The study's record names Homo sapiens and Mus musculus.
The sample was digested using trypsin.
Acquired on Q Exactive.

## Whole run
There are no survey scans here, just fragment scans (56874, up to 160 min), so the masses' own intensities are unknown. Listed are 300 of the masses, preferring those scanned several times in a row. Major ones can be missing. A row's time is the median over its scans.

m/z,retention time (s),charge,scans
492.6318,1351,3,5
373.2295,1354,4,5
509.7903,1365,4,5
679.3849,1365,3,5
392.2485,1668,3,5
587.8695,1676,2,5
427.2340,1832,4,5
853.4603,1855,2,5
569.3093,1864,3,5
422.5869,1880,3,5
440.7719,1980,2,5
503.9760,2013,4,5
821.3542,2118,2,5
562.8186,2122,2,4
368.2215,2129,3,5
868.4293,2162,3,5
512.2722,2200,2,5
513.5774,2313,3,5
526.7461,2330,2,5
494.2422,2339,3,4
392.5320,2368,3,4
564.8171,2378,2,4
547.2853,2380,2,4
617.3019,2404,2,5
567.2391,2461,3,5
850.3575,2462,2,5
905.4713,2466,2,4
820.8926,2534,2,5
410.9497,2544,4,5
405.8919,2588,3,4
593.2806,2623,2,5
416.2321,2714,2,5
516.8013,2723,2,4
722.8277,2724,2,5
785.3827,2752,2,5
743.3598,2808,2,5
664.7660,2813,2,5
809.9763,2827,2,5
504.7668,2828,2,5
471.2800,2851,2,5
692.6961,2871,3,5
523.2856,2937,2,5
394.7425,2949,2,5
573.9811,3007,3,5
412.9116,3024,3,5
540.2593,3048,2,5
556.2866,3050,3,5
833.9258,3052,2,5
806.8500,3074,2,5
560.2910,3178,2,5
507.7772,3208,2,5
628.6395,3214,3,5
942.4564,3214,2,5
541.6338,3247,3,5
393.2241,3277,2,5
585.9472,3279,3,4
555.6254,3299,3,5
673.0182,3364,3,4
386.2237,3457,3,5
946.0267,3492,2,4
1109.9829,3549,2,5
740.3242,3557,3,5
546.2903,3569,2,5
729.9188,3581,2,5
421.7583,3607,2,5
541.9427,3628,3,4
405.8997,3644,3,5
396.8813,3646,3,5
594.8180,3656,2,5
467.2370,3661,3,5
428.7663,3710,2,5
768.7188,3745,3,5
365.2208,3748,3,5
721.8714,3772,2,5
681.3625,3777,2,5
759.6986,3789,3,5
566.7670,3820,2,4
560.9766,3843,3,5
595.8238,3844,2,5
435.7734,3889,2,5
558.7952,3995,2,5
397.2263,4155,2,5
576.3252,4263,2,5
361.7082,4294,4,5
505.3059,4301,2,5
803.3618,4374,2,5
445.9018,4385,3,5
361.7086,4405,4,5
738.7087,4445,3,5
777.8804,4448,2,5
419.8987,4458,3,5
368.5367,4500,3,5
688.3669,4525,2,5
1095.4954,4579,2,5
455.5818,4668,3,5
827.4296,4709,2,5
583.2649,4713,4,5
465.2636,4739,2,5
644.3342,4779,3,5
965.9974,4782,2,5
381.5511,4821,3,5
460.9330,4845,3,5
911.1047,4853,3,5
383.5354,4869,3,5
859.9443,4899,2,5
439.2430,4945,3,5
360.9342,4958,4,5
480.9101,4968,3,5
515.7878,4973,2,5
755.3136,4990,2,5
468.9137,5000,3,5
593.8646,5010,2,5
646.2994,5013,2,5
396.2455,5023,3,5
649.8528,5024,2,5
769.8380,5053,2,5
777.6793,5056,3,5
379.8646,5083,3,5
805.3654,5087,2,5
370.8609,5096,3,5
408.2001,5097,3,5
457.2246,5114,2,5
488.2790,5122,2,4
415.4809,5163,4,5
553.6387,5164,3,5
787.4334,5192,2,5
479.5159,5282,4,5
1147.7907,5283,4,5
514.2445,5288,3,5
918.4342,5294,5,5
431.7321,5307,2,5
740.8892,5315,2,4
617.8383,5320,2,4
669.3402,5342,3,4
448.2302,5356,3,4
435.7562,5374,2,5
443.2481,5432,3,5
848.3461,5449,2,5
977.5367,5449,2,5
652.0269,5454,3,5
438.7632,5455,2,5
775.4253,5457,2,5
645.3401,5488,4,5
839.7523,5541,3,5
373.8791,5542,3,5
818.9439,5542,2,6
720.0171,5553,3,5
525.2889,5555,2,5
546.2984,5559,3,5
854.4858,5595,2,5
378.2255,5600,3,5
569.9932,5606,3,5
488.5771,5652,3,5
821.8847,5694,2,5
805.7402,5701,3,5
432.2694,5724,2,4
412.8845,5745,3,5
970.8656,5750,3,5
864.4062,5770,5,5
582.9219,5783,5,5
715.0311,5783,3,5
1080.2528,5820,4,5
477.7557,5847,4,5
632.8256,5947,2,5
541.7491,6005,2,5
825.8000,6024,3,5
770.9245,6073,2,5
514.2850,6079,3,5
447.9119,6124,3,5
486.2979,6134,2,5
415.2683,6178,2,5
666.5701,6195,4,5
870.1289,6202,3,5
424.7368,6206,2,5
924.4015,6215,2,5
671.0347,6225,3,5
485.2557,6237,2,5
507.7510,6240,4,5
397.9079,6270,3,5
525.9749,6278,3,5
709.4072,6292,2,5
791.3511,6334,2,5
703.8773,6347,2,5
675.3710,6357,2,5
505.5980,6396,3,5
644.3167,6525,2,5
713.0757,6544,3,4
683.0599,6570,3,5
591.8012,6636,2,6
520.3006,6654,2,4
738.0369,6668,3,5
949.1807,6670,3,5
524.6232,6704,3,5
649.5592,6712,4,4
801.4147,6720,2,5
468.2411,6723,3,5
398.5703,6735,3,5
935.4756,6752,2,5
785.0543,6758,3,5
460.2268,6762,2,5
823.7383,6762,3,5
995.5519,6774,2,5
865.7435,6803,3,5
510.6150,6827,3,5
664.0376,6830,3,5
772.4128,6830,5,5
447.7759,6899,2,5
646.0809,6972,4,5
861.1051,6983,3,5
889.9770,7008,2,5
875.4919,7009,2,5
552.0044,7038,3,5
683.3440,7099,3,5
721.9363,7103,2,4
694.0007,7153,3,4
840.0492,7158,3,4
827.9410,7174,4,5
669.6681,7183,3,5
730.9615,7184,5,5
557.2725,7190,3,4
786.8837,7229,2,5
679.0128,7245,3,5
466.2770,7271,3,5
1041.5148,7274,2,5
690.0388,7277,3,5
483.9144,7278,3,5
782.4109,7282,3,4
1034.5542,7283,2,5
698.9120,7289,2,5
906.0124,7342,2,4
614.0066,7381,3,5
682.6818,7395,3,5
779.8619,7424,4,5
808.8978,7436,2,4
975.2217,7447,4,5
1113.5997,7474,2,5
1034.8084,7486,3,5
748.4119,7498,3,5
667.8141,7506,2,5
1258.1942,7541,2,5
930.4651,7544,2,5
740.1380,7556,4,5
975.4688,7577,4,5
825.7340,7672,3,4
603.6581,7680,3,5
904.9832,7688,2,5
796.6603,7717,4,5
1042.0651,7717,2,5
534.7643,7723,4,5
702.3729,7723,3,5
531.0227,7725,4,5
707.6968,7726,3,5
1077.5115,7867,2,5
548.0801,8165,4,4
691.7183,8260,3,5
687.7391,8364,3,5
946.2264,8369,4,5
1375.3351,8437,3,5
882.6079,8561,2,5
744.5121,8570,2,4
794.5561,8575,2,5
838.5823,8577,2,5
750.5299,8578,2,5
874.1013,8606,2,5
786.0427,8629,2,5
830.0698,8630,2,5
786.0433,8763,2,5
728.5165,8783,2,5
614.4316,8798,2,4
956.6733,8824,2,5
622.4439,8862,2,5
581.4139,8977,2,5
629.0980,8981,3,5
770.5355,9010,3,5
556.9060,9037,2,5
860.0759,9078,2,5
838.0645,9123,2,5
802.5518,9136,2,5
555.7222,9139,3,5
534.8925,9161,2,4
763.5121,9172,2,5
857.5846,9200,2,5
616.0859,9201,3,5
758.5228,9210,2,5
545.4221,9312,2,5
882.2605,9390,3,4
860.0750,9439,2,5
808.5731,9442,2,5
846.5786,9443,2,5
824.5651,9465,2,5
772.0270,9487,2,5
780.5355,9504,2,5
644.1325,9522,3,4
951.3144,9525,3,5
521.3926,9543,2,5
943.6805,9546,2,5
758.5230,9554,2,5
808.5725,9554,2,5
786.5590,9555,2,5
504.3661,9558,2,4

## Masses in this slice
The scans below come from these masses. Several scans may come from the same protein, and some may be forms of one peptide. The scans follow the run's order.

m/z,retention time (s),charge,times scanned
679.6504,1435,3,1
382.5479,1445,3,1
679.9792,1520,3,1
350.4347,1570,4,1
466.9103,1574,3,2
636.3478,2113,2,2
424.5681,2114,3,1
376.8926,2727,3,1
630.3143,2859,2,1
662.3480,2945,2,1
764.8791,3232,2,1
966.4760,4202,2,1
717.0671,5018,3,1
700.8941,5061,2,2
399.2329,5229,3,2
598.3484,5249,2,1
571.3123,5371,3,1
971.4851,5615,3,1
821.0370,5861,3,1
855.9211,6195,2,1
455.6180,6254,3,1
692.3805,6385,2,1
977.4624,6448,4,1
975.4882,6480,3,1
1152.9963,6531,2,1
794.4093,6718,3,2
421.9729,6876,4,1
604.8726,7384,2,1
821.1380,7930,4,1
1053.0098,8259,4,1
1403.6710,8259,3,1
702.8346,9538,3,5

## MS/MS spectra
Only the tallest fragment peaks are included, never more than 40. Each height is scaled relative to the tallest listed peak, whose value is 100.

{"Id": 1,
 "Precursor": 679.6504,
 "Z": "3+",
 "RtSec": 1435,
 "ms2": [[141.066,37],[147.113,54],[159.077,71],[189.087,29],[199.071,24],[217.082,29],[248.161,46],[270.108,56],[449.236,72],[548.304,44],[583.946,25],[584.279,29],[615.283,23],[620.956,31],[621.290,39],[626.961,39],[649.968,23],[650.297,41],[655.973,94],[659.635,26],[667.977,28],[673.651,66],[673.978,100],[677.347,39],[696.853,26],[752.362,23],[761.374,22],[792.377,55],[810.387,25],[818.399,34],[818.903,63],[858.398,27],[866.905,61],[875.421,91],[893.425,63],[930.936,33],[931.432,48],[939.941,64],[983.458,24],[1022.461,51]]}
Sequence: ASENNENKKETDEVSNTK [firm]
Source protein: Protein PRRC2C (PRRC2C, Q9Y520)
Peak identities:
| m/z | ion |
|---|---|
| 147.113 | y1 |
| 248.161 | y2 |
| 449.236 | y4 |
| 548.304 | y5 |
| 677.347 | y6 |
| 792.377 | y7 |
| 893.425 | y8 |
| 1022.461 | y9 |
| 696.853 | y12++ |
| 761.374 | y13++ |
| 818.399 | y14++ |
| 875.421 | y15++ |
| 583.946 | y15+++ |
| 939.941 | y16++ |
| 626.961 | y16+++ |
| 983.458 | y17++ |
| 655.973 | y17+++ |
| 159.077 | b2 |
| 752.362 | y13-H2O++ |
| 866.905 | y15-NH3++ |
| 930.936 | y16-H2O++ |
| 931.432 | y16-NH3++ |
| 141.066 | b2-H2O |
| 270.108 | b3-H2O |
| 673.651 | p-H2O+++ |
| 673.978 | p-NH3+++ |
| 189.087 | int(SE-CO) |
| 199.071 | int(SE-H2O) |
| 217.082 | int(SE) |
| 584.279 | y15+++ isotope |
| 818.903 | y14++ isotope |

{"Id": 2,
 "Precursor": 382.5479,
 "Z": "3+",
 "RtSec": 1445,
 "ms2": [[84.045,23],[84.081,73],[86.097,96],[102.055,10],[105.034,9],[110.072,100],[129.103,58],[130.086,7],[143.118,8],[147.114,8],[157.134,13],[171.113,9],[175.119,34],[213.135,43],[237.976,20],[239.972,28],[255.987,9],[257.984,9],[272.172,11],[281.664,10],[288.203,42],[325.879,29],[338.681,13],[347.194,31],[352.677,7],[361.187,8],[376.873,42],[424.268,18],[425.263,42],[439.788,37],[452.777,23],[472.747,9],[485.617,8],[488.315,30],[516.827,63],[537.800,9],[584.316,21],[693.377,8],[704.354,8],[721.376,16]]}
Sequence: ALRENHHLR [firm]
Source protein: DNA primase large subunit (PRIM2, P49643)
Peak identities:
| m/z | ion |
|---|---|
| 175.119 | y1 |
| 288.203 | y2 |
| 425.263 | y3 |
| 213.135 | y3++ |
| 281.664 | y4++ |
| 537.800 | y8++ |
| 584.316 | b5 |
| 721.376 | b6 |
| 361.187 | b6++ |
| 472.747 | y7-NH3++ |
| 704.354 | b6-NH3 |
| 352.677 | b6-NH3++ |
| 157.134 | a2 |
| 693.377 | a6 |
| 376.873 | p-NH3+++ |
| 84.045 | imm. E-H2O |
| 86.097 | imm. L/I |
| 102.055 | imm. E |
| 110.072 | imm. H |

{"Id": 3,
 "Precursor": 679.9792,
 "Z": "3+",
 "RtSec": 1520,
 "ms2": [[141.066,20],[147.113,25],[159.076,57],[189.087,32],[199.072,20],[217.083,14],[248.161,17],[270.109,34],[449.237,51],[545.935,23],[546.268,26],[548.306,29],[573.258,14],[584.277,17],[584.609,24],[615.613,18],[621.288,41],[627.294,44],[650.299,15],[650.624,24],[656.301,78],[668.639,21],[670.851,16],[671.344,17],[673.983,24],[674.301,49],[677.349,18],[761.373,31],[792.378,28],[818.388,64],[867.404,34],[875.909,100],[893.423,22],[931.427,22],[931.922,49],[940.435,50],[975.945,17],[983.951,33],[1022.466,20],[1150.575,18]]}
Compared with scan 1, this peptide measures about 0.99 Da heavier. The peaks in common include that scan's y4, y5, y6, y7, y8, y9, y13++ and y14++. Shifted by that mass, divided by the ion's charge: that scan's y15++ to 875.909, y15+++ to 584.277, y16++ to 940.435, y16+++ to 627.294, y17++ to 983.951.
Sequence: ASEN(+0.98)NENKKETDEVSNTK [fair]; ASENN(+0.98)ENKKETDEVSNTK [speculative]
These differ only in where the modification sits.
Source protein: Protein PRRC2C (PRRC2C, Q9Y520)
Peak identities, taking the likeliest candidate:
| m/z | ion |
|---|---|
| 147.113 | y1 |
| 248.161 | y2 |
| 449.237 | y4 |
| 548.306 | y5 |
| 677.349 | y6 |
| 792.378 | y7 |
| 893.423 | y8 |
| 1022.466 | y9 |
| 1150.575 | y10 |
| 761.373 | y13++ |
| 818.388 | y14++ |
| 875.909 | y15++ |
| 584.277 | y15+++ |
| 940.435 | y16++ |
| 627.294 | y16+++ |
| 983.951 | y17++ |
| 656.301 | y17+++ |
| 159.076 | b2 |
| 573.258 | b10++ |
| 867.404 | y15-NH3++ |
| 931.427 | y16-H2O++ |
| 931.922 | y16-NH3++ |
| 141.066 | b2-H2O |
| 270.109 | b3-H2O |
| 673.983 | p-H2O+++ |
| 674.301 | p-NH3+++ |
| 189.087 | int(SE-CO) |
| 199.072 | int(SE-H2O) |
| 217.083 | int(SE) |
| 584.609 | y15+++ isotope |

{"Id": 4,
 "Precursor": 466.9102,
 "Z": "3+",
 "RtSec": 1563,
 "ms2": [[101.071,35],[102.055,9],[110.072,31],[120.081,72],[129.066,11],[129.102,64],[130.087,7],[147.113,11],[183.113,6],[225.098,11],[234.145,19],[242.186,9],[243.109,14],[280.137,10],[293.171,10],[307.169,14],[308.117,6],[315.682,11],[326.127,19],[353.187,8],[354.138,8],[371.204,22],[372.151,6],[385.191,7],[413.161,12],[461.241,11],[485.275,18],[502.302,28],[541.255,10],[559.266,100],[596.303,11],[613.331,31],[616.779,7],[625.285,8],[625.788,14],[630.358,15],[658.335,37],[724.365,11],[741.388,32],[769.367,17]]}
Sequence: KLEGGQQVGMHSK [firm]
Source protein: Serine/threonine-protein kinase Nek9 (NEK9, Q8TD19)
Peak identities:
| m/z | ion |
|---|---|
| 147.113 | y1 |
| 234.145 | y2 |
| 371.204 | y3 |
| 559.266 | y5 |
| 280.137 | y5++ |
| 658.335 | y6 |
| 242.186 | b2 |
| 485.275 | b5 |
| 613.331 | b6 |
| 307.169 | b6++ |
| 741.388 | b7 |
| 129.102 | y1-H2O |
| 130.087 | y1-NH3 |
| 541.255 | y5-H2O |
| 769.367 | y7-NH3 |
| 385.191 | y7-NH3++ |
| 596.303 | b6-NH3 |
| 724.365 | b7-NH3 |
| 225.098 | int(HS) |
| 243.109 | int(GGQ) |
| 326.127 | int(GMH) |
| 372.151 | int(EGGQ) |
| 413.161 | int(GMHS) |
| 101.071 | imm. Q |
| 102.055 | imm. E |
| 110.072 | imm. H |

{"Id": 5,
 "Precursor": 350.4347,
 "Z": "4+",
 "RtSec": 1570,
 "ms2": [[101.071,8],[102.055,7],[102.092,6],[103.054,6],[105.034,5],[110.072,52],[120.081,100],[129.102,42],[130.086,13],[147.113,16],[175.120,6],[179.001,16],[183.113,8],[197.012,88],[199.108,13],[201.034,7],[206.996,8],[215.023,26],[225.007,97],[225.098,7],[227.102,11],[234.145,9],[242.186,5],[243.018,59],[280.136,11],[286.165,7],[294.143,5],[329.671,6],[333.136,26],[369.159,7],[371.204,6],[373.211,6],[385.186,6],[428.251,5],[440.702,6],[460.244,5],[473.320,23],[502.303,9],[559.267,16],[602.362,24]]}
The same neutral mass as scan 4, in a different charge state and at about the same time. Shared peaks include that scan's b2, y1, y2, y3, y5 and y5++.
Sequence: KLEGGQQVGMHSK [firm]
Source protein: Serine/threonine-protein kinase Nek9 (NEK9, Q8TD19)
Peak identities:
| m/z | ion |
|---|---|
| 147.113 | y1 |
| 234.145 | y2 |
| 371.204 | y3 |
| 559.267 | y5 |
| 280.136 | y5++ |
| 329.671 | y6++ |
| 242.186 | b2 |
| 428.251 | b4 |
| 129.102 | y1-H2O |
| 130.086 | y1-NH3 |
| 385.186 | y7-NH3++ |
| 101.071 | imm. Q |
| 102.055 | imm. E |
| 110.072 | imm. H |

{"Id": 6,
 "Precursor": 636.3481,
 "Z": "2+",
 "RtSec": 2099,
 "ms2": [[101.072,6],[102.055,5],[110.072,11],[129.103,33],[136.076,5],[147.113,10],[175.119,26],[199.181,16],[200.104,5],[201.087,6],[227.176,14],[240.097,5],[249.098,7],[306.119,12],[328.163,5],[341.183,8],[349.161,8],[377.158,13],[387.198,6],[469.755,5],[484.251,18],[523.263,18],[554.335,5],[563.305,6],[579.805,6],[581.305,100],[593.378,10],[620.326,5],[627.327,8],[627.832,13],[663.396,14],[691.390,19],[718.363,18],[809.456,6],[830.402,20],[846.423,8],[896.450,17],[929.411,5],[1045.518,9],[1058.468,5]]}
Sequence: LLAQQHPPPDR [firm]
Source protein: Protein PRRC2C (PRRC2C, Q9Y520)
Peak identities:
| m/z | ion |
|---|---|
| 175.119 | y1 |
| 387.198 | y3 |
| 484.251 | y4 |
| 581.305 | y5 |
| 718.363 | y6 |
| 846.423 | y7 |
| 1045.518 | y9 |
| 523.263 | y9++ |
| 579.805 | y10++ |
| 227.176 | b2 |
| 554.335 | b5 |
| 691.390 | b6 |
| 199.181 | a2 |
| 663.396 | a6 |
| 627.832 | p-NH3++ |
| 200.104 | int(AQ) |
| 328.163 | int(AQQ) |
| 101.072 | imm. Q |
| 110.072 | imm. H |

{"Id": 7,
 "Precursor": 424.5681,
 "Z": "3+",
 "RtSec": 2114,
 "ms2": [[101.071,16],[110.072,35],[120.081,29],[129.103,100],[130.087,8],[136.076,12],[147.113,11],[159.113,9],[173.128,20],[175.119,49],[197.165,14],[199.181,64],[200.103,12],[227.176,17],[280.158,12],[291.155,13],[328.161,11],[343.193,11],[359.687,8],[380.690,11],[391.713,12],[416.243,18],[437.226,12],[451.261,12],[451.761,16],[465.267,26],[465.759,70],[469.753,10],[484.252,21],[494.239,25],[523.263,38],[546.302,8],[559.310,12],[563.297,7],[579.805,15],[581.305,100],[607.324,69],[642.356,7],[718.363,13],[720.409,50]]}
Same neutral mass as scan 6, in a different charge state and at about the same time. Shared peaks include that scan's b2, y1, y4, y5, y6, y9++ and y10++.
Sequence: LLAQQHPPPDR [firm]
Source protein: Protein PRRC2C (PRRC2C, Q9Y520)
Peak identities:
| m/z | ion |
|---|---|
| 175.119 | y1 |
| 484.252 | y4 |
| 581.305 | y5 |
| 291.155 | y5++ |
| 718.363 | y6 |
| 359.687 | y6++ |
| 523.263 | y9++ |
| 579.805 | y10++ |
| 227.176 | b2 |
| 563.297 | y5-H2O |
| 199.181 | a2 |
| 328.161 | int(AQQ) |
| 101.071 | imm. Q |
| 110.072 | imm. H |

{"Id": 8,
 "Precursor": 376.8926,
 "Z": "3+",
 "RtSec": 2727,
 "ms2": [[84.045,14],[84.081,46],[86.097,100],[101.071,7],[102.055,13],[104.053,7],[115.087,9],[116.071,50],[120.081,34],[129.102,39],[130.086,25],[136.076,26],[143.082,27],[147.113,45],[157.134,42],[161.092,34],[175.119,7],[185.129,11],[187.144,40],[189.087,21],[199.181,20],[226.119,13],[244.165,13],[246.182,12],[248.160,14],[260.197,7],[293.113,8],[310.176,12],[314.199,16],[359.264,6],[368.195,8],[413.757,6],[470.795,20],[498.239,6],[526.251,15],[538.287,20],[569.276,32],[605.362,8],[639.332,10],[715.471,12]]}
Sequence: STPQKLDVIK [firm]
Source protein: Serine/threonine-protein kinase Nek9 (NEK9, Q8TD19)
Peak identities:
| m/z | ion |
|---|---|
| 147.113 | y1 |
| 260.197 | y2 |
| 359.264 | y3 |
| 715.471 | y6 |
| 470.795 | y8++ |
| 314.199 | y8+++ |
| 189.087 | b2 |
| 129.102 | y1-H2O |
| 130.086 | y1-NH3 |
| 413.757 | y7-NH3++ |
| 161.092 | a2 |
| 84.045 | imm. Q-NH3 |
| 84.081 | imm. K-NH3 |
| 86.097 | imm. L/I |
| 101.071 | imm. Q |

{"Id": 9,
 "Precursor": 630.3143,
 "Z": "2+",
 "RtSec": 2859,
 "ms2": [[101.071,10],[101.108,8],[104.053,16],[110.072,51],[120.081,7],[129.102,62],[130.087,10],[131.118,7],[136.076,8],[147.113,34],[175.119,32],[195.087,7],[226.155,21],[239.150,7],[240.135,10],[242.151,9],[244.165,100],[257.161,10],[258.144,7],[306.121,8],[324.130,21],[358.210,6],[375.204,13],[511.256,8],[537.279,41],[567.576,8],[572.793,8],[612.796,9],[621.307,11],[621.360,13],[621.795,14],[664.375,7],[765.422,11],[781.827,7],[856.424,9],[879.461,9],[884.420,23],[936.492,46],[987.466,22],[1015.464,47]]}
Sequence: DAHGNTALAYAR [good]
Source protein: Arf-GAP with GTPase, ANK repeat and PH domain-containing protein 1 (AGAP1, Q9UPQ3)
Peak identities:
| m/z | ion |
|---|---|
| 175.119 | y1 |
| 664.375 | y6 |
| 765.422 | y7 |
| 879.461 | y8 |
| 936.492 | y9 |
| 537.279 | y10++ |
| 572.793 | y11++ |
| 324.130 | b3 |
| 306.121 | b3-H2O |
| 621.307 | p-H2O++ |
| 621.795 | p-NH3++ |
| 110.072 | imm. H |
| 136.076 | imm. Y |

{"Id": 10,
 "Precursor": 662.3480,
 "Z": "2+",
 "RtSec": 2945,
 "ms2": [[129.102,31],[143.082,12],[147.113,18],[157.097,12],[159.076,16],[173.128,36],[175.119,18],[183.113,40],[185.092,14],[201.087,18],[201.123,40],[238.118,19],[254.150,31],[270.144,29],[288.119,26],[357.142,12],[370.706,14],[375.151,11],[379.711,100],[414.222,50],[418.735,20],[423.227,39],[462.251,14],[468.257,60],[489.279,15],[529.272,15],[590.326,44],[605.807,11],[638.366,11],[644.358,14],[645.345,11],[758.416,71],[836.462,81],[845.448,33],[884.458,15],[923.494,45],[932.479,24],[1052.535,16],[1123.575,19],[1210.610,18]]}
Sequence: ISAESPTGLPSHK [firm]
Source protein: Synaptotagmin-like protein 4 (SYTL4, Q96C24)
Peak identities:
| m/z | ion |
|---|---|
| 147.113 | y1 |
| 468.257 | y4 |
| 638.366 | y6 |
| 836.462 | y8 |
| 418.735 | y8++ |
| 923.494 | y9 |
| 462.251 | y9++ |
| 1052.535 | y10 |
| 1123.575 | y11 |
| 1210.610 | y12 |
| 605.807 | y12++ |
| 201.123 | b2 |
| 129.102 | y1-H2O |
| 183.113 | b2-H2O |
| 254.150 | b3-H2O |
| 173.128 | a2 |
| 157.097 | int(SP-CO) |
| 159.076 | int(SA) |
| 185.092 | int(SP) |
| 201.087 | int(AE) |
| 288.119 | int(SAE) |
| 375.151 | int(SAES) |

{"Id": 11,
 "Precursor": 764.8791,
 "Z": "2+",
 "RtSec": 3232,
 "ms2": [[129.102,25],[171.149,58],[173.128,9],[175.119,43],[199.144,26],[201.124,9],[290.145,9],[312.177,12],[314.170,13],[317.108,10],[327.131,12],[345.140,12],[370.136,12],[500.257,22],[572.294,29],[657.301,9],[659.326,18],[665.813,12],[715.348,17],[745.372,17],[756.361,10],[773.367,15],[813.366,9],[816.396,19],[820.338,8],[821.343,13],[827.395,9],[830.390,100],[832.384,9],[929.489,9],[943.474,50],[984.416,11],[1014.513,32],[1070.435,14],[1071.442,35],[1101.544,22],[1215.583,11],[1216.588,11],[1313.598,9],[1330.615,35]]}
Sequence: VVDNSALGNSPYHR [firm]
Source protein: Large ribosomal subunit protein uL14m (MRPL14, Q6P1L8)
Peak identities:
| m/z | ion |
|---|---|
| 175.119 | y1 |
| 312.177 | y2 |
| 572.294 | y4 |
| 659.326 | y5 |
| 773.367 | y6 |
| 830.390 | y7 |
| 943.474 | y8 |
| 1014.513 | y9 |
| 1101.544 | y10 |
| 1215.583 | y11 |
| 1330.615 | y12 |
| 665.813 | y12++ |
| 715.348 | y13++ |
| 199.144 | b2 |
| 314.170 | b3 |
| 813.366 | y7-NH3 |
| 1313.598 | y12-NH3 |
| 657.301 | y12-NH3++ |
| 171.149 | a2 |
| 756.361 | p-NH3++ |
| 317.108 | int(DNS) |
| 1216.588 | y11 isotope |

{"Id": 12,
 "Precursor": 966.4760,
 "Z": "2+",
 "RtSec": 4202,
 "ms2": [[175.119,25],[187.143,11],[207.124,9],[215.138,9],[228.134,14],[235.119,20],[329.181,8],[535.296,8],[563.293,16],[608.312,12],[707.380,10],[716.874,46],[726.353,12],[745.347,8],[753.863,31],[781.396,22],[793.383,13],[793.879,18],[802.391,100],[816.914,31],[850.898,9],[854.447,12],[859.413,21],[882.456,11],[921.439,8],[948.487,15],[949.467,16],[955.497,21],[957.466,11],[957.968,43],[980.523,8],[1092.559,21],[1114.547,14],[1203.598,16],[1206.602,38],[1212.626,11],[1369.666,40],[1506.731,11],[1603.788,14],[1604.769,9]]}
Sequence: TLNPHYNHTFVYNGVR [firm]
Source protein: Synaptotagmin-like protein 4 (SYTL4, Q96C24)
Peak identities:
| m/z | ion |
|---|---|
| 175.119 | y1 |
| 608.312 | y5 |
| 707.380 | y6 |
| 854.447 | y7 |
| 955.497 | y8 |
| 1092.559 | y9 |
| 1206.602 | y10 |
| 1369.666 | y11 |
| 1506.731 | y12 |
| 753.863 | y12++ |
| 1603.788 | y13 |
| 802.391 | y13++ |
| 859.413 | y14++ |
| 215.138 | b2 |
| 329.181 | b3 |
| 563.293 | b5 |
| 726.353 | b6 |
| 745.347 | y12-NH3++ |
| 793.383 | y13-H2O++ |
| 793.879 | y13-NH3++ |
| 850.898 | y14-NH3++ |
| 187.143 | a2 |
| 535.296 | a5 |
| 957.466 | p-H2O++ |
| 957.968 | p-NH3++ |
| 207.124 | int(PH-CO) |
| 228.134 | int(LN) |
| 235.119 | int(PH) |

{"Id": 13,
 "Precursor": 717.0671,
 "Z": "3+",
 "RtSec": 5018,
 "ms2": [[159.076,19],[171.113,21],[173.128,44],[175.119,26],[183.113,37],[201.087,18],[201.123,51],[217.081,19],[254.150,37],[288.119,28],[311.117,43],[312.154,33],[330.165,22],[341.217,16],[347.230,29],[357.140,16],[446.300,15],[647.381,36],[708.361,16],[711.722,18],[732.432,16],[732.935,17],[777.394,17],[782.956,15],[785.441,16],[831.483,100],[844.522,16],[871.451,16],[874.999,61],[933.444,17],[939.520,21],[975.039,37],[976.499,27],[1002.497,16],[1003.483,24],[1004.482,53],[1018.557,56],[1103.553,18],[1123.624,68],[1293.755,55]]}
Compared with scan 10, the neutral mass is about 825.50 Da heavier. Shared peaks include scan 10's b2. Moved by the same mass, divided by the ion's charge: scan 10's y4 to 1293.755 (y12 here), y8++ to 831.483 (y16++ here), y9++ to 874.999 (y17++ here), y12++ to 1018.557 (y20++ here).
Sequence: ISAESPTGLPSHKGELVVSLK [firm]
Source protein: Synaptotagmin-like protein 4 (SYTL4, Q96C24)
Peak identities:
| m/z | ion |
|---|---|
| 347.230 | y3 |
| 446.300 | y4 |
| 844.522 | y8 |
| 1293.755 | y12 |
| 647.381 | y12++ |
| 732.432 | y14++ |
| 782.956 | y15++ |
| 831.483 | y16++ |
| 874.999 | y17++ |
| 939.520 | y18++ |
| 975.039 | y19++ |
| 1018.557 | y20++ |
| 201.123 | b2 |
| 183.113 | b2-H2O |
| 254.150 | b3-H2O |
| 173.128 | a2 |
| 159.076 | int(SA) |
| 171.113 | int(GL) |
| 201.087 | int(AE) |
| 217.081 | int(ES) |
| 288.119 | int(SAE) |
| 732.935 | y14++ isotope |

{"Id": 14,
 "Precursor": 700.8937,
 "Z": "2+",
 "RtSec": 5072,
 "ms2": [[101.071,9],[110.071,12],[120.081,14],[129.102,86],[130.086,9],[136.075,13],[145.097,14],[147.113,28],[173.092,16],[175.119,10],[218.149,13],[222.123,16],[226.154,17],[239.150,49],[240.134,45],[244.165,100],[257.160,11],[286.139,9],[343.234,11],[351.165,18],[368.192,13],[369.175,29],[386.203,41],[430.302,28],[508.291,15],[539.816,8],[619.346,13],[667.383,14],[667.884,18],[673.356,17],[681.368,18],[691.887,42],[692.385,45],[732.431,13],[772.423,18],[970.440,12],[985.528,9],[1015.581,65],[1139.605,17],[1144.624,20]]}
Sequence: QKEPSVLFEVPK [firm]
Source protein: Synaptotagmin-like protein 4 (SYTL4, Q96C24)
Peak identities:
| m/z | ion |
|---|---|
| 147.113 | y1 |
| 244.165 | y2 |
| 343.234 | y3 |
| 619.346 | y5 |
| 732.431 | y6 |
| 1015.581 | y9 |
| 508.291 | y9++ |
| 1144.624 | y10 |
| 257.160 | b2 |
| 386.203 | b3 |
| 129.102 | y1-H2O |
| 130.086 | y1-NH3 |
| 226.154 | y2-H2O |
| 239.150 | b2-H2O |
| 240.134 | b2-NH3 |
| 368.192 | b3-H2O |
| 369.175 | b3-NH3 |
| 1139.605 | b10-H2O |
| 101.071 | a1 |
| 691.887 | p-H2O++ |
| 692.385 | p-NH3++ |
| 673.356 | int(PSVLFE) |
| 120.081 | imm. F |

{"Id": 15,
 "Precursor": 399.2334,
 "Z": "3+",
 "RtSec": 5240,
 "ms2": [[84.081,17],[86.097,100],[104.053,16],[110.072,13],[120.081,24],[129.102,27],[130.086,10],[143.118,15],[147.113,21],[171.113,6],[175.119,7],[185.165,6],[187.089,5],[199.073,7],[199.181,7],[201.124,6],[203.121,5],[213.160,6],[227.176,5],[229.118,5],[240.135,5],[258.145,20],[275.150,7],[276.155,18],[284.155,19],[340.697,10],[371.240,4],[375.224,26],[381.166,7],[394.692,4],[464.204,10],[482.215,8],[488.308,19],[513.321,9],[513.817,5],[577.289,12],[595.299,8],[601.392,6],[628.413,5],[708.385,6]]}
Sequence: GWHTILIVEK [firm]
Source protein: Serine/threonine-protein kinase Nek9 (NEK9, Q8TD19)
Peak identities:
| m/z | ion |
|---|---|
| 147.113 | y1 |
| 276.155 | y2 |
| 375.224 | y3 |
| 488.308 | y4 |
| 601.392 | y5 |
| 381.166 | b3 |
| 482.215 | b4 |
| 595.299 | b5 |
| 708.385 | b6 |
| 129.102 | y1-H2O |
| 130.086 | y1-NH3 |
| 258.145 | y2-H2O |
| 464.204 | b4-H2O |
| 577.289 | b5-H2O |
| 185.165 | int(IV-CO) |
| 199.181 | int(IL-CO) |
| 201.124 | int(VE-CO) |
| 213.160 | int(IV) |
| 227.176 | int(IL) |
| 229.118 | int(VE) |
| 84.081 | imm. K-NH3 |
| 86.097 | imm. L/I |
| 110.072 | imm. H |

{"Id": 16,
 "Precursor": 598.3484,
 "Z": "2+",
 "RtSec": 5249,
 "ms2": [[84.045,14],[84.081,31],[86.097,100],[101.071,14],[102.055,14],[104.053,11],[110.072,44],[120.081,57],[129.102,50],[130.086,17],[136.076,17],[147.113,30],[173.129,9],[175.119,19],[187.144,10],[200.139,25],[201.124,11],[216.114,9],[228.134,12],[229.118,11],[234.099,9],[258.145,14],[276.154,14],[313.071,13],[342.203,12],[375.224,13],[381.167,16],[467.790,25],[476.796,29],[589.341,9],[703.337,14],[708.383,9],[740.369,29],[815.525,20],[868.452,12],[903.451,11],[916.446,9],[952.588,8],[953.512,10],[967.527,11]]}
The same neutral mass as scan 15, in a different charge state and at about the same time. Shared peaks include that scan's b3, b6, y1, y2 and y3.
Sequence: GWHTILIVEK [firm]
Source protein: Serine/threonine-protein kinase Nek9 (NEK9, Q8TD19)
Peak identities:
| m/z | ion |
|---|---|
| 147.113 | y1 |
| 276.154 | y2 |
| 375.224 | y3 |
| 815.525 | y7 |
| 952.588 | y8 |
| 476.796 | y8++ |
| 381.167 | b3 |
| 708.383 | b6 |
| 129.102 | y1-H2O |
| 130.086 | y1-NH3 |
| 258.145 | y2-H2O |
| 467.790 | y8-H2O++ |
| 216.114 | a2 |
| 589.341 | p-H2O++ |
| 201.124 | int(VE-CO) |
| 229.118 | int(VE) |
| 342.203 | int(IVE) |
| 84.045 | imm. E-H2O |
| 84.081 | imm. K-NH3 |
| 86.097 | imm. L/I |
| 102.055 | imm. E |
| 110.072 | imm. H |

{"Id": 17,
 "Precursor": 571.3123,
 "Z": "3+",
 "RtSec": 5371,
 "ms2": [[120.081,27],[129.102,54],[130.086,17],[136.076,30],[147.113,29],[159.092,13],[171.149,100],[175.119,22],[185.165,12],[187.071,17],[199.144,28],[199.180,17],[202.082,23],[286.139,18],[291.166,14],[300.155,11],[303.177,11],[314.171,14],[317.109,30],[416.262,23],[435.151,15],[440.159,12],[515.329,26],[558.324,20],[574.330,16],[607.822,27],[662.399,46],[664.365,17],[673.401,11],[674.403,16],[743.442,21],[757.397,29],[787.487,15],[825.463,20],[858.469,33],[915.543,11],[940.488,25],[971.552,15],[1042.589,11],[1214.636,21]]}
Sequence: no confident match

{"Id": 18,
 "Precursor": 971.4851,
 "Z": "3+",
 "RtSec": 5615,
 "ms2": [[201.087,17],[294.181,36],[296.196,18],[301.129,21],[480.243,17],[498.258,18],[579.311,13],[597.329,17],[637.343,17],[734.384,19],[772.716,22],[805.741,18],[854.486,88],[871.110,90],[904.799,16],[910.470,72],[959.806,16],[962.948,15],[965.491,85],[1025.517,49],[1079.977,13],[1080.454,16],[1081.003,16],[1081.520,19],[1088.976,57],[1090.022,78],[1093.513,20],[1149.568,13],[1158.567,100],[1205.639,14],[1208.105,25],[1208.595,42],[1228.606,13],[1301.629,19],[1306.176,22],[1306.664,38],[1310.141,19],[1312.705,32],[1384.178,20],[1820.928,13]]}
Sequence: EATPVVHETEPESGSQPRPAVLSGYFK [good]
Source protein: Protein PRRC2C (PRRC2C, Q9Y520)
Peak identities:
| m/z | ion |
|---|---|
| 294.181 | y2 |
| 910.470 | y17++ |
| 1025.517 | y19++ |
| 1090.022 | y20++ |
| 1158.567 | y21++ |
| 1208.105 | y22++ |
| 1306.176 | y24++ |
| 871.110 | y24+++ |
| 904.799 | y25+++ |
| 201.087 | b2 |
| 498.258 | b5 |
| 597.329 | b6 |
| 734.384 | b7 |
| 1093.513 | b10 |
| 1228.606 | b24++ |
| 1310.141 | b25++ |
| 1081.520 | y20-NH3++ |
| 1149.568 | y21-H2O++ |
| 480.243 | b5-H2O |
| 579.311 | b6-H2O |
| 1301.629 | b25-NH3++ |
| 965.491 | p-H2O+++ |
| 296.196 | int(PVV) |

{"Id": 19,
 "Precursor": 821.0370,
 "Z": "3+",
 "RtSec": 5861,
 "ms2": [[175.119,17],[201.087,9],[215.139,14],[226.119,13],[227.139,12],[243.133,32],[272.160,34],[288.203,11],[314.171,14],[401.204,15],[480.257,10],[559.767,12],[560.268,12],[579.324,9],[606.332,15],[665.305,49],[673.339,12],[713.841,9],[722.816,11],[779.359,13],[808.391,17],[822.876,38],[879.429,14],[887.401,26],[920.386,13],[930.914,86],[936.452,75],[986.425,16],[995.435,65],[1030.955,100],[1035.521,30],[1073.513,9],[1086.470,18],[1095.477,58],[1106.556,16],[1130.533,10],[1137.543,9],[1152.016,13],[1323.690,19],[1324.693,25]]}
Sequence: SALEAESESLDSFTADSDSTSRR [firm]
Source protein: Synaptotagmin-like protein 4 (SYTL4, Q96C24)
Peak identities:
| m/z | ion |
|---|---|
| 175.119 | y1 |
| 606.332 | y5 |
| 808.391 | y7 |
| 665.305 | y12++ |
| 722.816 | y13++ |
| 779.359 | y14++ |
| 822.876 | y15++ |
| 887.401 | y16++ |
| 930.914 | y17++ |
| 995.435 | y18++ |
| 1030.955 | y19++ |
| 1095.477 | y20++ |
| 1152.016 | y21++ |
| 272.160 | b3 |
| 401.204 | b4 |
| 986.425 | y18-H2O++ |
| 1086.470 | y20-H2O++ |
| 201.087 | int(EA) |
| 215.139 | int(LE-CO) |
| 243.133 | int(LE) |
| 314.171 | int(ALE) |
Likely co-fragmented peptide: SQDKSLLDGEGPQAVGGQDVAFSR, 3+, precursor 821.07. Ions: y4 480.257, y5 579.324, y8 879.429, y9 936.452, y10 1035.521, b10 1073.513, y11 1106.556, b11 1130.533

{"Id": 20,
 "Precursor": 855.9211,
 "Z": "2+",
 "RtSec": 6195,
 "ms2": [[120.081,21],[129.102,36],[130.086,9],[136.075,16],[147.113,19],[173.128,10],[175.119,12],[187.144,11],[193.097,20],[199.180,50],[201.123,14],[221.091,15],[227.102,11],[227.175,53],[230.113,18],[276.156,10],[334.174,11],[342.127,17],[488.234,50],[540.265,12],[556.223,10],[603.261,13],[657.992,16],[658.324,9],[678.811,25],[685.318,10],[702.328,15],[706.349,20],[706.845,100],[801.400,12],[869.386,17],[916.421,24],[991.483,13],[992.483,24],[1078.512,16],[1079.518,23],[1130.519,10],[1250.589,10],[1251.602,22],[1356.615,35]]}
Sequence: no reliable match
Some peaks fit a peptide that may have been co-isolated: LLEPEDVDVVDPDEK, 2+, precursor 856.42. Ions: y1 147.113, b2 227.175, y2 276.156, y4 488.234, y5 603.261, y6 702.328, y7 801.400, y8 916.421, y10 1130.519, y12 1356.615

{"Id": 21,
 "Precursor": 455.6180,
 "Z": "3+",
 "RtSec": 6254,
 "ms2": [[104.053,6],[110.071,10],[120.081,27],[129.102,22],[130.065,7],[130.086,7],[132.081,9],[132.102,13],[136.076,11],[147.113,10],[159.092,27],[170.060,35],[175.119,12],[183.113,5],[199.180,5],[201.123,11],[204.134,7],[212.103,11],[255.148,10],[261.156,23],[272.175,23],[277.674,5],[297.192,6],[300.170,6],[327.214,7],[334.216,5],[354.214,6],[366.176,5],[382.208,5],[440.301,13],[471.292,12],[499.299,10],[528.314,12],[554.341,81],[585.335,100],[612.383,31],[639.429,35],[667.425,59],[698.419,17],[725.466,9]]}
Sequence: RLGINLLGGPLGGK [firm]
Source protein: Serine/threonine-protein kinase Nek9 (NEK9, Q8TD19)
Peak identities:
| m/z | ion |
|---|---|
| 147.113 | y1 |
| 204.134 | y2 |
| 261.156 | y3 |
| 471.292 | y5 |
| 528.314 | y6 |
| 585.335 | y7 |
| 698.419 | y8 |
| 327.214 | b3 |
| 440.301 | b4 |
| 554.341 | b5 |
| 277.674 | b5++ |
| 667.425 | b6 |
| 334.216 | b6++ |
| 129.102 | y1-H2O |
| 130.086 | y1-NH3 |
| 639.429 | a6 |
| 212.103 | int(GGP) |

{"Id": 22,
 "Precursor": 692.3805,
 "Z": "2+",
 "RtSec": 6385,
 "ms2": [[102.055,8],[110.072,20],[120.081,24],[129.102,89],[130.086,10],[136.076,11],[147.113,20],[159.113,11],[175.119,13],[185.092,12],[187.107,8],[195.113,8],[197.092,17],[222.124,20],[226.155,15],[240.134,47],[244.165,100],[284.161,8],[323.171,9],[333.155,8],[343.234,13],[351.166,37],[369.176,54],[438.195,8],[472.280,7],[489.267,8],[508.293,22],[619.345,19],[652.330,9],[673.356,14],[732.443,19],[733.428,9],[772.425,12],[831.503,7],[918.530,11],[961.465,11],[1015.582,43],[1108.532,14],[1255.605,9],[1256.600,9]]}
Compared with scan 14, this peptide measures about 17.03 Da lighter. The peaks in common include that scan's y1, y2, y3, y5, y9 and y9++. Shifted by that mass: scan 14's b2 to 240.134, b3 to 369.176.
Sequence: (-17.03)-QKEPSVLFEVPK [firm]
Source protein: Synaptotagmin-like protein 4 (SYTL4, Q96C24)
Peak identities:
| m/z | ion |
|---|---|
| 147.113 | y1 |
| 244.165 | y2 |
| 343.234 | y3 |
| 472.280 | y4 |
| 619.345 | y5 |
| 831.503 | y7 |
| 918.530 | y8 |
| 1015.582 | y9 |
| 508.293 | y9++ |
| 240.134 | b2 |
| 369.176 | b3 |
| 652.330 | b6 |
| 129.102 | y1-H2O |
| 130.086 | y1-NH3 |
| 226.155 | y2-H2O |
| 222.124 | b2-H2O |
| 351.166 | b3-H2O |
| 159.113 | int(SV-CO) |
| 185.092 | int(PS) |
| 187.107 | int(SV) |
| 284.161 | int(PSV) |
| 673.356 | int(PSVLFE) |
| 102.055 | imm. E |
| 120.081 | imm. F |

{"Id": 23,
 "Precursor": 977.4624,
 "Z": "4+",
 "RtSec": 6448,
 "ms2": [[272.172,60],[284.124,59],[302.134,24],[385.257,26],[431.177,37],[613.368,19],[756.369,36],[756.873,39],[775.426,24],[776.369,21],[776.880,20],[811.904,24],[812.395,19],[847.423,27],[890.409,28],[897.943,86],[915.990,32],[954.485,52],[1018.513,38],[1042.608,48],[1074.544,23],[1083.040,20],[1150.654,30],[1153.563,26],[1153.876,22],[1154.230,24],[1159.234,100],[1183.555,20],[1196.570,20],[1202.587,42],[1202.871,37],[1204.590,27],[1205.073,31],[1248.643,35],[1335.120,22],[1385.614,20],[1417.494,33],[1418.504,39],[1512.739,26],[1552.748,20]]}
Sequence: ATEEPEDVRSEAALDQ(+0.98)EQITAAYSVEHNQLEAHPK [tentative]; ATEEPEDVRSEAALDQEQITAAYSVEHNQLEAHPK picked at isotope +1 [speculative]
Source protein: Protein PRRC2C (PRRC2C, Q9Y520), if the peptide is right
Peak identities, taking the likeliest candidate:
| m/z | ion |
|---|---|
| 1202.587 | y10 |
| 776.369 | y13++ |
| 811.904 | y14++ |
| 847.423 | y15++ |
| 897.943 | y16++ |
| 954.485 | y17++ |
| 1018.513 | y18++ |
| 1083.040 | y19++ |
| 1205.073 | y21++ |
| 302.134 | b3 |
| 431.177 | b4 |
| 1385.614 | b13 |
| 1196.570 | y21-NH3++ |
| 284.124 | b3-H2O |

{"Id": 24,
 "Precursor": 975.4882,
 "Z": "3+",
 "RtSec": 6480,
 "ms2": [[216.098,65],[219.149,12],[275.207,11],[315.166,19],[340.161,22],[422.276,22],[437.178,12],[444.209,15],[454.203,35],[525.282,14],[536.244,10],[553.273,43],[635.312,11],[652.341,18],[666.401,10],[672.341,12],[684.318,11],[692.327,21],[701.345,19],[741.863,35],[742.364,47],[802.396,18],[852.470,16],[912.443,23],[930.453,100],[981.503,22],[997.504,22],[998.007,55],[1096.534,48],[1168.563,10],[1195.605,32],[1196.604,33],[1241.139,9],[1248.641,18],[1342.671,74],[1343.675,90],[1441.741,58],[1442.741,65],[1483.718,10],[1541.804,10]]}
Sequence: SQVEKETQPGGQNVVFVDEGEMIFKK picked at isotope +1 [good]
Source protein: Synaptotagmin-like protein 4 (SYTL4, Q96C24)
Peak identities:
| m/z | ion |
|---|---|
| 275.207 | y2 |
| 422.276 | y3 |
| 666.401 | y5 |
| 852.470 | y7 |
| 981.503 | y8 |
| 1096.534 | y9 |
| 1195.605 | y10 |
| 1342.671 | y11 |
| 1441.741 | y12 |
| 997.504 | y18++ |
| 216.098 | b2 |
| 315.166 | b3 |
| 444.209 | b4 |
| 701.345 | b6 |
| 802.396 | b7 |
| 930.453 | b8 |
| 635.312 | b12++ |
| 692.327 | b13++ |
| 741.863 | b14++ |
| 684.318 | b6-NH3 |
| 912.443 | b8-H2O |
| 340.161 | int(QPGG) |
| 454.203 | int(PGGQN) |
| 553.273 | int(PGGQNV) |
| 742.364 | b14++ isotope |
| 998.007 | y18++ isotope |
| 1196.604 | y10 isotope |
| 1343.675 | y11 isotope |
| 1442.741 | y12 isotope |

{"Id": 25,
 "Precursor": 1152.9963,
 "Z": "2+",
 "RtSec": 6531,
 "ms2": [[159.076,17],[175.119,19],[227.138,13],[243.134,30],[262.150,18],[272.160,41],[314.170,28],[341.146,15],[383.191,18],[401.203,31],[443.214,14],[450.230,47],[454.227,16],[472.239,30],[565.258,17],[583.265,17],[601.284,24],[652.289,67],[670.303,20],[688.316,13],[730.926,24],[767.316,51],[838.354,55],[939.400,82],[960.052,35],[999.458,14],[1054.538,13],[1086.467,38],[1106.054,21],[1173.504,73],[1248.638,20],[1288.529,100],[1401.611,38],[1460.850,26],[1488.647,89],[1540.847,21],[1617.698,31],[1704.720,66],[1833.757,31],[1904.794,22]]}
Relative to scan 19, the neutral mass is about 156.11 Da lighter. Shared peaks include scan 19's b3, b4 and y1. Moved by the same mass: scan 19's y5 to 450.230 (y4 here), y7 to 652.289 (y6 here).
Sequence: SALEAESESLDSFTADSDSTSR [firm]
Source protein: Synaptotagmin-like protein 4 (SYTL4, Q96C24)
Peak identities:
| m/z | ion |
|---|---|
| 175.119 | y1 |
| 262.150 | y2 |
| 450.230 | y4 |
| 565.258 | y5 |
| 652.289 | y6 |
| 767.316 | y7 |
| 838.354 | y8 |
| 939.400 | y9 |
| 1086.467 | y10 |
| 1173.504 | y11 |
| 1288.529 | y12 |
| 1401.611 | y13 |
| 1488.647 | y14 |
| 1617.698 | y15 |
| 1704.720 | y16 |
| 1833.757 | y17 |
| 1904.794 | y18 |
| 159.076 | b2 |
| 272.160 | b3 |
| 401.203 | b4 |
| 472.239 | b5 |
| 601.284 | b6 |
| 688.316 | b7 |
| 383.191 | b4-H2O |
| 454.227 | b5-H2O |
| 583.265 | b6-H2O |
| 670.303 | b7-H2O |
| 999.458 | b10-H2O |
| 243.134 | int(LE) |
| 314.170 | int(ALE) |
| 443.214 | int(LEAE) |

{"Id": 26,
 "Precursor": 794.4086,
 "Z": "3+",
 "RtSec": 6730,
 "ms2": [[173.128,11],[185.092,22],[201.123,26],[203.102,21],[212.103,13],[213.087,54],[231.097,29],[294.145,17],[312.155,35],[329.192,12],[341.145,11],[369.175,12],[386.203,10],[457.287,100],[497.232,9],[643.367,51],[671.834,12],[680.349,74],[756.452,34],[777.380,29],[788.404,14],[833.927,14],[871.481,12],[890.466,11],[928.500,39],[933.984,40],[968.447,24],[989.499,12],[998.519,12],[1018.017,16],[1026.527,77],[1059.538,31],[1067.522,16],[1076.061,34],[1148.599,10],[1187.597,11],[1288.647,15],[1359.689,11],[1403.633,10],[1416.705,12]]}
Sequence: ETVGQSLLHQTQMGDIWPGRK [firm]
Source protein: Synaptotagmin-like protein 4 (SYTL4, Q96C24)
Peak identities:
| m/z | ion |
|---|---|
| 457.287 | y4 |
| 643.367 | y5 |
| 756.452 | y6 |
| 871.481 | y7 |
| 928.500 | y8 |
| 1059.538 | y9 |
| 1187.597 | y10 |
| 1288.647 | y11 |
| 1416.705 | y12 |
| 777.380 | y13++ |
| 833.927 | y14++ |
| 890.466 | y15++ |
| 933.984 | y16++ |
| 1026.527 | y18++ |
| 1076.061 | y19++ |
| 231.097 | b2 |
| 989.499 | y17-NH3++ |
| 1018.017 | y18-NH3++ |
| 213.087 | b2-H2O |
| 312.155 | b3-H2O |
| 369.175 | b4-H2O |
| 497.232 | b5-H2O |
| 203.102 | a2 |
| 788.404 | p-H2O+++ |
| 173.128 | int(TV-CO) |
| 201.123 | int(TV) |
| 386.203 | int(TVGQ) |

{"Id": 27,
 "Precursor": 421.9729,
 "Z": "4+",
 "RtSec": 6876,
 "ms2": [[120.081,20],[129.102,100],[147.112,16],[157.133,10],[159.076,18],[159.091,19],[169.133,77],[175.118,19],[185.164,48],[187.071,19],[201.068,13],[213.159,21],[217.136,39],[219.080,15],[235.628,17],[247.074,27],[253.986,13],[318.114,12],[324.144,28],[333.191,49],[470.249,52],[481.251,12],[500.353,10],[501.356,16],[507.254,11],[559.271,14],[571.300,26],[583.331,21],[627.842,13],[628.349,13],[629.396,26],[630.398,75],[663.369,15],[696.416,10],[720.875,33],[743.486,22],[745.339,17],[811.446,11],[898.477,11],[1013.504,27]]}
Sequence: LMDALKDSDLLHWK [firm]
Source protein: Anaphase-promoting complex subunit 5 (ANAPC5, Q9UJX4)
Peak identities:
| m/z | ion |
|---|---|
| 147.112 | y1 |
| 333.191 | y2 |
| 470.249 | y3 |
| 235.628 | y3++ |
| 583.331 | y4 |
| 696.416 | y5 |
| 811.446 | y6 |
| 898.477 | y7 |
| 1013.504 | y8 |
| 507.254 | y8++ |
| 571.300 | y9++ |
| 627.842 | y10++ |
| 720.875 | y12++ |
| 129.102 | y1-H2O |
| 217.136 | a2 |
| 159.091 | imm. W |
| 628.349 | y10++ isotope |

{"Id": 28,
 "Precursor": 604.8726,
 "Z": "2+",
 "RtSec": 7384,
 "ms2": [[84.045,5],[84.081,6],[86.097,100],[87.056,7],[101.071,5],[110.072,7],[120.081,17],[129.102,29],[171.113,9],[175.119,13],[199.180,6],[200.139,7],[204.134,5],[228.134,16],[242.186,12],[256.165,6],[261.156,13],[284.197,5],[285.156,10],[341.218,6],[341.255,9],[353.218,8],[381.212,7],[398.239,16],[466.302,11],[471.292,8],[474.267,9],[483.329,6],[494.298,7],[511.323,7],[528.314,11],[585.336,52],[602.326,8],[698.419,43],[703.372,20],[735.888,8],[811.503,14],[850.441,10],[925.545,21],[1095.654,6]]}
Compared with scan 21, this peptide measures about 156.10 Da lighter. The peaks in common include scan 21's y2, y3, y5, y6, y7 and y8. Shifted by that mass: that scan's b3 to 171.113 (b2 here), b4 to 284.197 (b3 here), b5 to 398.239 (b4 here), b6 to 511.323 (b5 here).
Sequence: LGINLLGGPLGGK [firm]
Source protein: Serine/threonine-protein kinase Nek9 (NEK9, Q8TD19)
Peak identities:
| m/z | ion |
|---|---|
| 204.134 | y2 |
| 261.156 | y3 |
| 471.292 | y5 |
| 528.314 | y6 |
| 585.336 | y7 |
| 698.419 | y8 |
| 811.503 | y9 |
| 925.545 | y10 |
| 1095.654 | y12 |
| 171.113 | b2 |
| 284.197 | b3 |
| 398.239 | b4 |
| 511.323 | b5 |
| 129.102 | y1-H2O |
| 381.212 | b4-NH3 |
| 494.298 | b5-NH3 |
| 483.329 | a5 |
| 200.139 | int(IN-CO) |
| 228.134 | int(IN) |
| 285.156 | int(GIN) |
| 341.218 | int(INL) |
| 84.081 | imm. K-NH3 |
| 86.097 | imm. L/I |
| 87.056 | imm. N |
Likely co-fragmented peptide: LKVPPAINQFTQALDR, 3+, precursor 604.34. Ions: y1 175.119, b2 242.186, b3 341.255, y4 474.267, y5 602.326, y6 703.372, y7 850.441

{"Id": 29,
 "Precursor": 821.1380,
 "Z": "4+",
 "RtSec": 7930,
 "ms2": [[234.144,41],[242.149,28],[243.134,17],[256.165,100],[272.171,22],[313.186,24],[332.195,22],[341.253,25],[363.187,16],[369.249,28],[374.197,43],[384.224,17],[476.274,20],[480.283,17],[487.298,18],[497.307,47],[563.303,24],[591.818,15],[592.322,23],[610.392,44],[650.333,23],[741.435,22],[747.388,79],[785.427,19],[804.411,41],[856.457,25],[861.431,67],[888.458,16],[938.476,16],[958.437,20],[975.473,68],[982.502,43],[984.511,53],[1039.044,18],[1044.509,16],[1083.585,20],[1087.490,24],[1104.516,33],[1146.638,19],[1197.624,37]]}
Sequence: not identified

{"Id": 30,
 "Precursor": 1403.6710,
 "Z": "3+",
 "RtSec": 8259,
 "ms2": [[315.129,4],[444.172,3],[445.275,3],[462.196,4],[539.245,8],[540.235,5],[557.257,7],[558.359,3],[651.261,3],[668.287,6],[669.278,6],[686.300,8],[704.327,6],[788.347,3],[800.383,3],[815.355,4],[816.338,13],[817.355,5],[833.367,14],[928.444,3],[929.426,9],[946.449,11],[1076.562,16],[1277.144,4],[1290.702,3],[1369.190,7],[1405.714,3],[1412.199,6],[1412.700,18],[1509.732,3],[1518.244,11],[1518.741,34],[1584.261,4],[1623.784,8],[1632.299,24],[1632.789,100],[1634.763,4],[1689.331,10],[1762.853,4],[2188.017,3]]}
Sequence: ELENAEFIPMPDSPSPLSAAFSESEKDTLPYEELQGLK [good]
Source protein: Serine/threonine-protein kinase Nek9 (NEK9, Q8TD19)
Peak identities:
| m/z | ion |
|---|---|
| 445.275 | y4 |
| 558.359 | y5 |
| 1076.562 | y9 |
| 1290.702 | y11 |
| 1405.714 | y12 |
| 1412.199 | y26++ |
| 1518.244 | y28++ |
| 1632.299 | y30++ |
| 557.257 | b5 |
| 686.300 | b6 |
| 833.367 | b7 |
| 946.449 | b8 |
| 1509.732 | y28-NH3++ |
| 1623.784 | y30-NH3++ |
| 539.245 | b5-H2O |
| 540.235 | b5-NH3 |
| 668.287 | b6-H2O |
| 669.278 | b6-NH3 |
| 815.355 | b7-H2O |
| 816.338 | b7-NH3 |
| 928.444 | b8-H2O |
| 929.426 | b8-NH3 |
| 315.129 | int(ENA) |
| 444.172 | int(ENAE) |
| 462.196 | int(NAEF) |
| 1412.700 | y26++ isotope |
| 1518.741 | y28++ isotope |

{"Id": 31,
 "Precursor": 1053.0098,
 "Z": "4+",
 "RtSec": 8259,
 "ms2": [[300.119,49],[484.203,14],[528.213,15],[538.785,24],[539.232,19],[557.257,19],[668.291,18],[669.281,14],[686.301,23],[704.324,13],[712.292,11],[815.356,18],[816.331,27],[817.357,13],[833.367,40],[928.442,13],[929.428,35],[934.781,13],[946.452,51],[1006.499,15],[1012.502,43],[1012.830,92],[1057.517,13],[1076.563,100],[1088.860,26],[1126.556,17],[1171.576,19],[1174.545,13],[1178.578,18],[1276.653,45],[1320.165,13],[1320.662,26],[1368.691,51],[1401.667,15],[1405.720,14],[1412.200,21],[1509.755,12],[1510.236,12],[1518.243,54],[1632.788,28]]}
Same neutral mass as scan 30, at another charge and at about the same time. Shared peaks include that scan's b5, b6, b7, b8, y9, y12, y26++ and y28++.
Sequence: ELENAEFIPMPDSPSPLSAAFSESEKDTLPYEELQGLK [good]
Source protein: Serine/threonine-protein kinase Nek9 (NEK9, Q8TD19)
Peak identities:
| m/z | ion |
|---|---|
| 1076.563 | y9 |
| 538.785 | y9++ |
| 1405.720 | y12 |
| 1171.576 | y21++ |
| 1276.653 | y23++ |
| 1320.165 | y24++ |
| 1368.691 | y25++ |
| 1412.200 | y26++ |
| 1518.243 | y28++ |
| 1012.502 | y28+++ |
| 557.257 | b5 |
| 686.301 | b6 |
| 833.367 | b7 |
| 946.452 | b8 |
| 1174.545 | b10 |
| 668.291 | b6-H2O |
| 815.356 | b7-H2O |
| 928.442 | b8-H2O |
| 929.428 | b8-NH3 |
| 300.119 | int(PDS) |
| 484.203 | int(PDSPS) |
| 528.213 | int(PMPDS) |
| 1012.830 | y28+++ isotope |
| 1320.662 | y24++ isotope |

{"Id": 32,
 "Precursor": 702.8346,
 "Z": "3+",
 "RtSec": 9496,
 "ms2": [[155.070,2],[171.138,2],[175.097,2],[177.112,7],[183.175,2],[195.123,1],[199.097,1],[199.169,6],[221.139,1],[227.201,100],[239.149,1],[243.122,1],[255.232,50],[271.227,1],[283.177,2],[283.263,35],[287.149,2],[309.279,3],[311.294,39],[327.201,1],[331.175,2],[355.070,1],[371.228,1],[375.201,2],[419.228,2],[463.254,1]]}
Sequence: unknown

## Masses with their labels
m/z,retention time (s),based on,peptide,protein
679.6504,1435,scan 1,ASENNENKKETDEVSNTK,PRRC2C
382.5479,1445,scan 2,ALRENHHLR,PRIM2
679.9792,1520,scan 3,ASEN(+0.98)NENKKETDEVSNTK (site uncertain),PRRC2C
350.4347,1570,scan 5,KLEGGQQVGMHSK,NEK9
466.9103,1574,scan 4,KLEGGQQVGMHSK,NEK9
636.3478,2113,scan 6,LLAQQHPPPDR,PRRC2C
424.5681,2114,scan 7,LLAQQHPPPDR,PRRC2C
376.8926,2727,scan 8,STPQKLDVIK,NEK9
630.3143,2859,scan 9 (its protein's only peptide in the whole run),DAHGNTALAYAR,AGAP1 (rests on one peptide)
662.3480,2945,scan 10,ISAESPTGLPSHK,SYTL4
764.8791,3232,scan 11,VVDNSALGNSPYHR,MRPL14
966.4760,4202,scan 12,TLNPHYNHTFVYNGVR,SYTL4
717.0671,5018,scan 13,ISAESPTGLPSHKGELVVSLK,SYTL4
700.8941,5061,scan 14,QKEPSVLFEVPK,SYTL4
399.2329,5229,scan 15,GWHTILIVEK,NEK9
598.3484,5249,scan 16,GWHTILIVEK,NEK9
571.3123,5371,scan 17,no label,-
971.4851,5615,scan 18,EATPVVHETEPESGSQPRPAVLSGYFK,PRRC2C
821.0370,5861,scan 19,SALEAESESLDSFTADSDSTSRR,SYTL4
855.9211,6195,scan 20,no label,-
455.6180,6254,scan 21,RLGINLLGGPLGGK,NEK9
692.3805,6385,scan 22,(-17.03)-QKEPSVLFEVPK,SYTL4
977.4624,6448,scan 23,ATEEPEDVRSEAALDQ(+0.98)EQITAAYSVEHNQLEAHPK (uncertain),"PRRC2C, if the peptide is right"
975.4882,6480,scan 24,SQVEKETQPGGQNVVFVDEGEMIFKK picked at isotope +1,SYTL4
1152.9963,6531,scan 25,SALEAESESLDSFTADSDSTSR,SYTL4
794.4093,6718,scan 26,ETVGQSLLHQTQMGDIWPGRK,SYTL4
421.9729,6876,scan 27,LMDALKDSDLLHWK,ANAPC5
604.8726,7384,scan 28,LGINLLGGPLGGK,NEK9
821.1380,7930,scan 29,no label,-
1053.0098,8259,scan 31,ELENAEFIPMPDSPSPLSAAFSESEKDTLPYEELQGLK,NEK9
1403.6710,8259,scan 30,ELENAEFIPMPDSPSPLSAAFSESEKDTLPYEELQGLK,NEK9
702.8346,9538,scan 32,no label,-

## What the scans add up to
- Scans 1, 3, 6, 7 and 18: 3 peptides of Protein PRRC2C (PRRC2C, Q9Y520). These scans cover residues 357-374, 412-422 and 639-665 of its 2896 residues. Scan 23 may belong here too.
- Scans 4, 5, 8, 15, 16, 21, 28, 30 and 31: 6 peptides of Serine/threonine-protein kinase Nek9 (NEK9, Q8TD19). These scans cover residues 357-366, 637-650, 717-726, 815-852 and 933-945 of its 979 residues.
- Scans 10, 12, 13, 14, 19, 22, 24, 25 and 26: 8 peptides of Synaptotagmin-like protein 4 (SYTL4, Q96C24). These scans cover residues 150-170, 176-187, 193-215, 235-260, 484-504 and 573-588 of its 671 residues.